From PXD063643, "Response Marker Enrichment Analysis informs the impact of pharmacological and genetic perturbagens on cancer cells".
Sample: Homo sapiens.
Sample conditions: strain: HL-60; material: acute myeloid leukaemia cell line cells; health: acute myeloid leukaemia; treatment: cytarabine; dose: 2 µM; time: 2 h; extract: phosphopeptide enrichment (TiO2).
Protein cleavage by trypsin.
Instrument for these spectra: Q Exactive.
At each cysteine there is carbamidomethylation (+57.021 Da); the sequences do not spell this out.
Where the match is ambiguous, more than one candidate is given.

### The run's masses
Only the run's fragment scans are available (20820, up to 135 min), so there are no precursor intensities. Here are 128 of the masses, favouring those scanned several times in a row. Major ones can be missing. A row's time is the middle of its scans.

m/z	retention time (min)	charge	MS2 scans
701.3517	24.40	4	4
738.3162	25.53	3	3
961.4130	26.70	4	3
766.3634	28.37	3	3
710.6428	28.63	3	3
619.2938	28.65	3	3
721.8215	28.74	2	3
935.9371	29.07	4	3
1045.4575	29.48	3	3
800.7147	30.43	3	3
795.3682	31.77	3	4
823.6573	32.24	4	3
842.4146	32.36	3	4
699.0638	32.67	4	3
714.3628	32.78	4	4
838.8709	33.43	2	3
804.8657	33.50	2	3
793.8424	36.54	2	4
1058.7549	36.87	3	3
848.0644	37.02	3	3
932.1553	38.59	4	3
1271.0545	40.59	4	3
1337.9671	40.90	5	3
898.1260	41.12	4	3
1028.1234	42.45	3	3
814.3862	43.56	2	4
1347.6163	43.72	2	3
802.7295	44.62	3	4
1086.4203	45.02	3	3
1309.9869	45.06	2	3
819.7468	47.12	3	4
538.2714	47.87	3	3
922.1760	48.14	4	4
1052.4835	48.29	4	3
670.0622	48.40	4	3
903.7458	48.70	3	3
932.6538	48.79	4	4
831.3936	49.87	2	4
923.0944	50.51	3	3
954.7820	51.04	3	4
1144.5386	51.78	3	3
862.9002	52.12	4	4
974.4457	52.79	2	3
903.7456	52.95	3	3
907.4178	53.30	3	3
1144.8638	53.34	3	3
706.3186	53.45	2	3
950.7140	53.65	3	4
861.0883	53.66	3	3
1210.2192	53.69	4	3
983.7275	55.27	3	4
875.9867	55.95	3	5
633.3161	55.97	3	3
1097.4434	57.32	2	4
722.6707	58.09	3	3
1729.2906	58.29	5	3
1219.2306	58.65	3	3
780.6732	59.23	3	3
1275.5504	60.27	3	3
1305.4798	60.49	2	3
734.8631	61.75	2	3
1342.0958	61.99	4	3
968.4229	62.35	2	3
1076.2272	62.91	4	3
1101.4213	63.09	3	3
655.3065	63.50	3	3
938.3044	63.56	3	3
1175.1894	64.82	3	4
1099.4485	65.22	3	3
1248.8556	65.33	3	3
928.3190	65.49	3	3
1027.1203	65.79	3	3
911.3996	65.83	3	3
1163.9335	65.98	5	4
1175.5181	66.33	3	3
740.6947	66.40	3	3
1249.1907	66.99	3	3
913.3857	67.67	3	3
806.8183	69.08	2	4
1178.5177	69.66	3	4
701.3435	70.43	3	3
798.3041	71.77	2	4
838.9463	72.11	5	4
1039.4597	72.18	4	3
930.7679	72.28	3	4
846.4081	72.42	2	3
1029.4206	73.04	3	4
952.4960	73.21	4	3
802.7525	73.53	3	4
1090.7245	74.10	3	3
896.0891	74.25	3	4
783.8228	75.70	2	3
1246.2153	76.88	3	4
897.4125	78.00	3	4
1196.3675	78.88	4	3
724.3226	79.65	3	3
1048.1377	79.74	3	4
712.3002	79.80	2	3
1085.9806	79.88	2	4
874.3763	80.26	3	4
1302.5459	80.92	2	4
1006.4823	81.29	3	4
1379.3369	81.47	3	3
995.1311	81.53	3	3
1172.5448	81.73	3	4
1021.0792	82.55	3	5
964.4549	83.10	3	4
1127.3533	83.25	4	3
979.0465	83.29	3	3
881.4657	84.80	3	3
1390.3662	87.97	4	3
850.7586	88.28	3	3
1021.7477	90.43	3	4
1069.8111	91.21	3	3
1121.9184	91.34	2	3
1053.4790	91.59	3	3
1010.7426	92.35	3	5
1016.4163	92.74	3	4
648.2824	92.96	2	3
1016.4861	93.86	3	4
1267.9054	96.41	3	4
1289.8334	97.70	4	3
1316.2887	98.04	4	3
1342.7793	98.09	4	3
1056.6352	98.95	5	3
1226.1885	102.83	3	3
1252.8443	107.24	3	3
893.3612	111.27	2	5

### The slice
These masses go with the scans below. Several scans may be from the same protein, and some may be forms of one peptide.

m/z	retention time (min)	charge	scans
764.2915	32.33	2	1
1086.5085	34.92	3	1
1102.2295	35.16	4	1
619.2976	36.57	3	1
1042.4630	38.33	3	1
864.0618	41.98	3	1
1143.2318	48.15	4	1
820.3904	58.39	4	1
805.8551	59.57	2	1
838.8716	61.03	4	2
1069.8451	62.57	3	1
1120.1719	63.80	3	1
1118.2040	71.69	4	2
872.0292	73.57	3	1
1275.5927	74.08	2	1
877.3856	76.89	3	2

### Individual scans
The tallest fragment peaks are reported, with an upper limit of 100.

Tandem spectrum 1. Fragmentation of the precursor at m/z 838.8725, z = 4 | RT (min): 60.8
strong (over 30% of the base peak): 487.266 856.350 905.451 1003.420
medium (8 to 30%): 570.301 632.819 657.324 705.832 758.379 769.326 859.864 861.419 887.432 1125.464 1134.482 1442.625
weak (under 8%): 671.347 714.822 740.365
Top candidate: TVAISDAAQLPHDYCTT(+79.97)PGGTLFSTT(+79.97)PGGTR
Probability: 0.15
Also possible: TVAISDAAQLPHDY(+79.97)CTTPGGTLFSTT(+79.97)PGGTR, 0.15; TVAIS(+79.97)DAAQLPHDYCTTPGGTLFSTT(+79.97)PGGTR, 0.10; T(+79.97)VAISDAAQLPHDYCTTPGGTLFSTT(+79.97)PGGTR, 0.10
Protein: Eukaryotic translation initiation factor 4E-binding protein 2 (EIF4EBP2, Q13542), if the peptide is right
Explained peaks under the best match:
487.266	y(5)
570.301	y(6)-H3PO4
671.347	y(7)-H3PO4
705.832	y(14)-H2O²⁺
714.822	y(14)²⁺
758.379	y(8)-H3PO4
769.326	y(7)
856.350	y(8)
905.451	y(9)-H3PO4
1003.420	y(9)

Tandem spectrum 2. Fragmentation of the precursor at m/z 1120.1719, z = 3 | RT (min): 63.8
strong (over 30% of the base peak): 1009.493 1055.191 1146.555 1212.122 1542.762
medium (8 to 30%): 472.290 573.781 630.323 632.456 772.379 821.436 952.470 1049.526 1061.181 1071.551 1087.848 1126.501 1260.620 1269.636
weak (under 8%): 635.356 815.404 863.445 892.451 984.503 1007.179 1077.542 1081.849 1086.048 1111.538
Top candidate: SGS(+79.97)TES(+79.97)LNPRPQTTISPADLHGMWYPTVR
Probability: 0.15
Also possible: S(+79.97)GSTES(+79.97)LNPRPQTTISPADLHGMWYPTVR, 0.15; S(+79.97)GS(+79.97)TESLNPRPQTTISPADLHGMWYPTVR, 0.15; SGST(+79.97)ES(+79.97)LNPRPQTTISPADLHGMWYPTVR, 0.10
Protein: Conserved oligomeric Golgi complex subunit 3 (COG3, Q96JB2), if the peptide is right
Explained peaks under the best match:
472.290	y(4)
573.781	y(9)²⁺
630.323	y(10)²⁺
635.356	y(5)
815.404	y(14)²⁺
821.436	y(6)
952.470	y(7)
1009.493	y(8)
1146.555	y(9)
1212.122	y(21)²⁺
1260.620	y(22)-NH3²⁺
1542.762	y(13)

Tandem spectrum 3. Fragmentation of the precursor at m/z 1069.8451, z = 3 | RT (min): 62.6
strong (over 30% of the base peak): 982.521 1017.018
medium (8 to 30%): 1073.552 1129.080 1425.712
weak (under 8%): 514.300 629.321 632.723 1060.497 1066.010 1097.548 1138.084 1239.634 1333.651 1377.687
Top candidate: NLESSTGFQIPS(+79.97)QELASQIDPQKDIEPR
Probability: 0.60
Also possible: NLESSTGFQIPSQELAS(+79.97)QIDPQKDIEPR, 0.30
Protein: Zinc finger protein 281 (ZNF281, Q9Y2X9)
Explained peaks under the best match:
514.300	y(4)
629.321	y(5)
982.521	y(8)
1017.018	y(18)-H3PO4²⁺
1060.497	b(10)-NH3
1066.010	y(18)²⁺
1073.552	y(19)-H3PO4²⁺
1097.548	y(9)
1239.634	y(22)-H3PO4²⁺
1333.651	y(24)-H3PO4²⁺
1425.712	y(12)

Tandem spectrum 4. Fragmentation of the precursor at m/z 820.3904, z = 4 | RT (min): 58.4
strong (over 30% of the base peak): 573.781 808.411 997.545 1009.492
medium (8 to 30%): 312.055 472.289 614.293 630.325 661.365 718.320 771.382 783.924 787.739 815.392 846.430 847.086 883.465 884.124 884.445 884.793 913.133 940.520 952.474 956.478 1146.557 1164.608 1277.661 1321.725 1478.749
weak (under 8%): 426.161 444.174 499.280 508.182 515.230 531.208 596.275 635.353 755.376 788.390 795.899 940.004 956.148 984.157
Top candidate: S(+79.97)GSTESLNPRPQTTISPADLHGMWYPTVR
Probability: 0.25
Also possible: SGS(+79.97)TESLNPRPQTTISPADLHGMWYPTVR, 0.20; SGSTES(+79.97)LNPRPQTTISPADLHGMWYPTVR, 0.20; SGST(+79.97)ESLNPRPQTTISPADLHGMWYPTVR, 0.15
Protein: Conserved oligomeric Golgi complex subunit 3 (COG3, Q96JB2), if the peptide is right
Explained peaks under the best match:
312.055	b(3)
444.174	b(5)-H3PO4
472.289	y(4)
531.208	b(6)-H3PO4
573.781	y(9)²⁺
630.325	y(10)²⁺
635.353	y(5)
718.320	b(13)²⁺
795.899	parent-H3PO4⁴⁺
808.411	y(21)³⁺
815.392	y(14)²⁺
846.430	y(22)³⁺
884.124	y(23)³⁺
913.133	y(24)³⁺
952.474	y(7)
956.148	y(25)³⁺
956.478	y(25)³⁺+i
1009.492	y(8)
1146.557	y(9)

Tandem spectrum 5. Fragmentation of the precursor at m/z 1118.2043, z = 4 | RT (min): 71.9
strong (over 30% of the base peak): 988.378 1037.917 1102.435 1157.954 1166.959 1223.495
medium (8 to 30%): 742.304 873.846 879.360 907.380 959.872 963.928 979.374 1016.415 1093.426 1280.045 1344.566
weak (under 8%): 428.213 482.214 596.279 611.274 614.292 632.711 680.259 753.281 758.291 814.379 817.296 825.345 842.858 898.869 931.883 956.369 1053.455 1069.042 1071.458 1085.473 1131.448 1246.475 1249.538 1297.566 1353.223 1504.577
Top candidate: EGIQWEAKEDNS(+79.97)EGEEILEEVGGDLEEEDDHHMEFCR
Probability: 0.99
Also possible: none found
Protein: Chromodomain-helicase-DNA-binding protein 4 (CHD4, Q14839)
Explained peaks:
428.213	b(4)
482.214	y(3)
596.279	b(5)-H2O
614.292	b(5)
742.304	y(5)
814.379	b(7)
817.296	y(12)²⁺
842.858	b(15)-H3PO4²⁺
873.846	y(13)²⁺
879.360	y(6)
907.380	b(16)-H3PO4²⁺
956.369	b(16)²⁺
959.872	y(15)²⁺
963.928	b(17)-H3PO4²⁺
979.374	y(16)-H2O²⁺
988.378	y(16)²⁺
1016.415	y(7)
1037.917	y(17)²⁺
1093.426	y(18)-H2O²⁺
1102.435	y(18)²⁺
1131.448	y(8)
1157.954	y(19)-H2O²⁺
1166.959	y(19)²⁺
1223.495	y(20)²⁺
1246.475	y(9)
1280.045	y(21)²⁺
1344.566	y(22)²⁺
1504.577	y(11)

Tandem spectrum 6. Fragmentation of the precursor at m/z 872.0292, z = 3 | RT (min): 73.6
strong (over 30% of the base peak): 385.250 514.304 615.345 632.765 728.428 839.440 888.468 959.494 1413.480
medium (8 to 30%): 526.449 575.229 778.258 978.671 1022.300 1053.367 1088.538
Top candidate: HMDS(+79.97)QVEDEFDLEACLTEPLR
Probability: 0.90
Also possible: none found
Protein: Histone RNA hairpin-binding protein (SLBP, Q14493)
Explained peaks:
385.250	y(3)
514.304	y(4)
615.345	y(5)
728.428	y(6)
778.258	b(6)
888.468	y(7)
959.494	y(8)
1088.538	y(9)
1413.480	b(11)

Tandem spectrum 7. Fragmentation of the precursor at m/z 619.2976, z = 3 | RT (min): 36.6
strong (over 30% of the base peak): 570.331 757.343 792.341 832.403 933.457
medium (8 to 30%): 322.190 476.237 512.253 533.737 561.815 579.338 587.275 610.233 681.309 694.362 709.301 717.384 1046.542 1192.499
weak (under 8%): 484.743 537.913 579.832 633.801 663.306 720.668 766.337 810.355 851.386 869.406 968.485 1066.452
Top candidate: RS(+79.97)TQGVTLTDLQEAEK
Probability: 0.55
Also possible: RST(+79.97)QGVTLTDLQEAEK, 0.35
Protein: Protein phosphatase 1 regulatory subunit 12A (PPP1R12A, O14974)
Explained peaks under the best match:
476.237	y(4)
512.253	b(5)-H3PO4
587.275	y(5)-NH3
610.233	b(5)
681.309	a(6)
709.301	b(6)
717.384	y(6)
792.341	b(7)-H2O
810.355	b(7)
832.403	y(7)
933.457	y(8)
1046.542	y(9)

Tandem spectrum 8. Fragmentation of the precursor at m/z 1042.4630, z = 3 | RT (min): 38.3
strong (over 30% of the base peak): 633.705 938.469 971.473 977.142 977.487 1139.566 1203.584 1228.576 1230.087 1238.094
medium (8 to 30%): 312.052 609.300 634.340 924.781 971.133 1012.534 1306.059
Top candidate: TGS(+79.97)NIS(+79.97)GASSDISLDEQYKHQLEETKK
Probability: 0.35
Also possible: T(+79.97)GSNIS(+79.97)GASSDISLDEQYKHQLEETKK, 0.15
Protein: Oxysterol-binding protein 1 (OSBP, P22059), if the peptide is right
Explained peaks under the best match:
634.340	y(5)
938.469	y(15)²⁺
1012.534	y(8)
1139.566	y(19)²⁺
1203.584	y(21)²⁺
1238.094	y(22)-H3PO4²⁺

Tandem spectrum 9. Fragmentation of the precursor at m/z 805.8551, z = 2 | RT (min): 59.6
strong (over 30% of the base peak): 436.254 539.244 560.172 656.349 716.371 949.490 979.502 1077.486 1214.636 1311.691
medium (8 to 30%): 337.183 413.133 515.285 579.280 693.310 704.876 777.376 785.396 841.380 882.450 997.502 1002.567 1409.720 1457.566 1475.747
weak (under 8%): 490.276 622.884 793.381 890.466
Top candidate: S(+79.97)PGLVPPS(+79.97)PEFAPR
Probability: 0.90
Also possible: none found
Protein: Zinc finger protein 768 (ZNF768, Q9H5H4)
Explained peaks:
337.183	b(4)-H3PO4
436.254	b(5)-H3PO4
490.276	y(4)
539.244	y(9)²⁺
716.371	y(6)
785.396	y(7)-H3PO4
882.450	y(8)-H3PO4
979.502	y(9)-H3PO4
1077.486	y(9)

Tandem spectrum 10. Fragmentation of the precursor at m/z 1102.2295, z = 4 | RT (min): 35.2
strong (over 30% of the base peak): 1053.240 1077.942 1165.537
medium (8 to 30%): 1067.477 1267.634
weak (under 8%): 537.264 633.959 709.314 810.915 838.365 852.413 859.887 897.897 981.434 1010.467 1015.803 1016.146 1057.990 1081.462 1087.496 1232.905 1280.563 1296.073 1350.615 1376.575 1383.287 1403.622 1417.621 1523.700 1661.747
Top candidate: HEQIFDSPQGPNFN(+0.98)GPHGPGNQSFS(+79.97)NPLNRASGHYFDEK with an M+1 precursor
Probability: 0.35
Also possible: HEQIFDSPQGPNFNGPHGPGN(+0.98)QSFS(+79.97)NPLNRASGHYFDEK with an M+1 precursor, 0.05
Protein: Pre-mRNA cleavage complex 2 protein Pcf11 (PCF11, O94913), if the peptide is right
Explained peaks under the best match:
838.365	y(6)
981.434	y(16)²⁺
1296.073	b(24)²⁺
1350.615	b(12)

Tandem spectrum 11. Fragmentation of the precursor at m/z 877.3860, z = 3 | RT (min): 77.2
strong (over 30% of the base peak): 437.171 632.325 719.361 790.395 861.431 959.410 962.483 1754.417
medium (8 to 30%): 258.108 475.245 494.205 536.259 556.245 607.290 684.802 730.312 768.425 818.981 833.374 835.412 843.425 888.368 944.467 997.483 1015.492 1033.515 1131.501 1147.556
Top candidate: LCYVALDFEQEMATAASSSS(+79.97)LEK
Probability: 0.60
Also possible: LCYVALDFEQEMATAASSS(+79.97)SLEK, 0.20; LCYVALDFEQEMATAASS(+79.97)SSLEK, 0.10
Protein: Actin, cytoplasmic 1 (ACTB, P60709) (or a close relative)
Explained peaks under the best match:
536.259	b(4)
556.245	y(4)
607.290	b(5)
632.325	y(6)-H3PO4
719.361	y(7)-H3PO4
730.312	y(6)
790.395	y(8)-H3PO4
835.412	b(7)
861.431	y(9)-H3PO4
888.368	y(8)
959.410	y(9)
962.483	y(10)-H3PO4
1033.515	y(11)-H3PO4
1131.501	y(11)

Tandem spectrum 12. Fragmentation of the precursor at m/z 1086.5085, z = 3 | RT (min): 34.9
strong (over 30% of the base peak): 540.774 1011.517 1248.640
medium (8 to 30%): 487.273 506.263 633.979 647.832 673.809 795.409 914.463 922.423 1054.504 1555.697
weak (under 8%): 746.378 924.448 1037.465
Top candidate: VESGDPSLHPPPSPGTPSATPAS(+79.97)PPASATPSQR
Probability: 0.60
Also possible: none found
Protein: Taperin (TPRN, Q4KMQ1), if the peptide is right
Explained peaks:
506.263	y(10)²⁺
540.774	y(11)-H3PO4²⁺
673.809	y(13)²⁺
746.378	y(7)
914.463	y(9)
922.423	b(9)
1011.517	y(10)
1248.640	y(13)-H3PO4

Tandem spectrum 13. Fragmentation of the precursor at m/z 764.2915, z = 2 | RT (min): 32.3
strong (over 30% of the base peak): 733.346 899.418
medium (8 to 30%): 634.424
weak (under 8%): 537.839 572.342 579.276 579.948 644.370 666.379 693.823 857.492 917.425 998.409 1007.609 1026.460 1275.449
Top candidate: EGPSCPS(+79.97)PGPFCR
Probability: 0.80
Also possible: EGPS(+79.97)CPSPGPFCR, 0.05
Protein: C2 domain-containing protein 3 (C2CD3, Q4AC94)
Explained peaks under the best match:
579.276	y(4)
733.346	y(6)
899.418	y(8)-H3PO4

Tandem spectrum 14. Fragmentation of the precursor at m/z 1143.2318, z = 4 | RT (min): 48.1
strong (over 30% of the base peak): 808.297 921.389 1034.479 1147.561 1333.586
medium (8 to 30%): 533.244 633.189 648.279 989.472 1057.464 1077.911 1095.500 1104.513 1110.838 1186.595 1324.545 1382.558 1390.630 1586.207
Top candidate: KKGEEEVTAVDGYET(+79.97)DHQDYCEVCQQGGEIILCDTCPR with an M+1 precursor
Probability: 0.45
Also possible: none found
Protein: Chromodomain-helicase-DNA-binding protein 4 (CHD4, Q14839), if the peptide is right
Explained peaks:
533.244	y(4)
648.279	y(5)
808.297	y(6)
921.389	y(7)
1034.479	y(8)
1057.464	b(19)-H3PO4²⁺
1147.561	y(9)
1186.595	b(11)
1390.630	y(12)

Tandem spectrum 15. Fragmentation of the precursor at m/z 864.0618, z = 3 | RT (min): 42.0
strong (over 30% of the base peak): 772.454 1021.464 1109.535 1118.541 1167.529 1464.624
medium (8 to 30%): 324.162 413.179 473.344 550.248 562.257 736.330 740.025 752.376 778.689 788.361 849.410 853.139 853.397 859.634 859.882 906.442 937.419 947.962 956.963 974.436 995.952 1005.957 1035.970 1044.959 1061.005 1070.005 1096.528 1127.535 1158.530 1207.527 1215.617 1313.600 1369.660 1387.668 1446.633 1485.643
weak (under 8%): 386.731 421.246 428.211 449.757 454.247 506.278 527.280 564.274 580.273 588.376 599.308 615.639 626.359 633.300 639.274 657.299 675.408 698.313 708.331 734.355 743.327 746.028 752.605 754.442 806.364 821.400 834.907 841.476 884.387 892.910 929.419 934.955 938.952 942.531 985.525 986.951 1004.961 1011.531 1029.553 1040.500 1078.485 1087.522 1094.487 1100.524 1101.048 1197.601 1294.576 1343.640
Top candidate: QQPPEPEWIGDGESTS(+79.97)PSDKVVK
Probability: 0.98
Also possible: none found
Protein: ATP-binding cassette sub-family F member 1 (ABCF1, Q8NE71)
Explained peaks:
386.731	y(7)²⁺
413.179	int. PEW
421.246	y(8)-H3PO4²⁺
428.211	int. PSDK
473.344	y(4)
527.280	int. PSDKV
550.248	int. PPEPE
562.257	b(5)-H2O
564.274	y(10)²⁺
580.273	b(5)
588.376	y(5)
639.274	int. PEPEW
657.299	y(12)²⁺
675.408	y(6)
698.313	int. PEWIGD
736.330	int. PPEPEW
743.327	y(14)²⁺
754.442	y(7)-H2O
772.454	y(7)
778.689	y(21)³⁺
788.361	b(7)-H2O
806.364	b(7)
841.476	y(8)-H3PO4
884.387	y(16)-NH3²⁺
892.910	y(16)²⁺
942.531	y(9)-H3PO4
956.963	y(18)-H3PO4²⁺
974.436	b(8)-H2O
1005.957	y(18)²⁺
1029.553	y(10)-H3PO4
1040.500	y(9)
1070.005	y(20)-H3PO4²⁺
1087.522	b(9)-H2O
1109.535	y(10)-H2O
1118.541	y(21)-H3PO4²⁺
1127.535	y(10)
1158.530	y(21)-H2O²⁺
1167.529	y(21)²⁺
1215.617	y(12)-H3PO4
1313.600	y(12)
1387.668	y(14)-H3PO4
1446.633	b(13)-NH3
1485.643	y(14)

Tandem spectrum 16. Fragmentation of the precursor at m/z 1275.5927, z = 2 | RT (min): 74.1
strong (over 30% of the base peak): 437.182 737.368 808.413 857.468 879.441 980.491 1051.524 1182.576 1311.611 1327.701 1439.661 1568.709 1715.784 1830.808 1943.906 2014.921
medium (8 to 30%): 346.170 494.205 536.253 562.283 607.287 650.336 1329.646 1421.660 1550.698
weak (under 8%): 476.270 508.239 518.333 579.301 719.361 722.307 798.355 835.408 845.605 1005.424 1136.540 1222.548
Top candidate: LCYVALDFEQEMATAASSSSLEK
Probability: 0.99
Also possible: none found
Protein: Actin, cytoplasmic 1 (ACTB, P60709) (or a close relative)
Explained peaks:
437.182	b(3)
476.270	y(4)
494.205	int. CYVA
536.253	b(4)
607.287	b(5)
650.336	y(6)
719.361	y(7)-H2O
737.368	y(7)
808.413	y(8)
835.408	b(7)
879.441	y(9)
980.491	y(10)
1051.524	y(11)
1182.576	y(12)
1222.548	b(10)-NH3
1311.611	y(13)
1421.660	y(14)-H2O
1439.661	y(14)
1550.698	y(15)-H2O
1568.709	y(15)
1715.784	y(16)
1830.808	y(17)
1943.906	y(18)
2014.921	y(19)

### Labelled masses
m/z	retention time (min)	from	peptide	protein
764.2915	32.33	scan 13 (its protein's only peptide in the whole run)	EGPSCPS(+79.97)PGPFCR (site uncertain)	C2CD3 (rests on one peptide)
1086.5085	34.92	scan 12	VESGDPSLHPPPSPGTPSATPAS(+79.97)PPASATPSQR (uncertain)	TPRN, if the peptide is right
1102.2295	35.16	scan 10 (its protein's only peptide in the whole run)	HEQIFDSPQGPNFN(+0.98)GPHGPGNQSFS(+79.97)NPLNRASGHYFDEK with an M+1 precursor (only a guess)	PCF11, if the peptide is right (rests on one peptide)
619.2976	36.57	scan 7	RS(+79.97)TQGVTLTDLQEAEK (site uncertain)	PPP1R12A
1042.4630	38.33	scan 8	TGS(+79.97)NIS(+79.97)GASSDISLDEQYKHQLEETKK (only a guess)	OSBP, if the peptide is right
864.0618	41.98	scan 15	QQPPEPEWIGDGESTS(+79.97)PSDKVVK	ABCF1
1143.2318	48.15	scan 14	KKGEEEVTAVDGYET(+79.97)DHQDYCEVCQQGGEIILCDTCPR with an M+1 precursor (only a guess)	CHD4, if the peptide is right
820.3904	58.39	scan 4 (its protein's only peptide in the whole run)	S(+79.97)GSTESLNPRPQTTISPADLHGMWYPTVR (only a guess)	COG3, if the peptide is right (rests on one peptide)
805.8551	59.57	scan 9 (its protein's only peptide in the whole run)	S(+79.97)PGLVPPS(+79.97)PEFAPR	ZNF768 (rests on one peptide)
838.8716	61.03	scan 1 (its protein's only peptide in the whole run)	TVAISDAAQLPHDYCTT(+79.97)PGGTLFSTT(+79.97)PGGTR (only a guess)	EIF4EBP2, if the peptide is right (rests on one peptide)
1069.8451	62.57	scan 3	NLESSTGFQIPS(+79.97)QELASQIDPQKDIEPR (site uncertain)	ZNF281
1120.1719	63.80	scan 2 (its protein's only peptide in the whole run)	SGS(+79.97)TES(+79.97)LNPRPQTTISPADLHGMWYPTVR (only a guess)	COG3, if the peptide is right (rests on one peptide)
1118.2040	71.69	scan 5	EGIQWEAKEDNS(+79.97)EGEEILEEVGGDLEEEDDHHMEFCR	CHD4
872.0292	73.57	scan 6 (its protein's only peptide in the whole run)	HMDS(+79.97)QVEDEFDLEACLTEPLR	SLBP (rests on one peptide)
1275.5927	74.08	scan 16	LCYVALDFEQEMATAASSSSLEK	ACTB (or a close relative)
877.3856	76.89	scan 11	LCYVALDFEQEMATAASSSS(+79.97)LEK (site uncertain)	ACTB (or a close relative)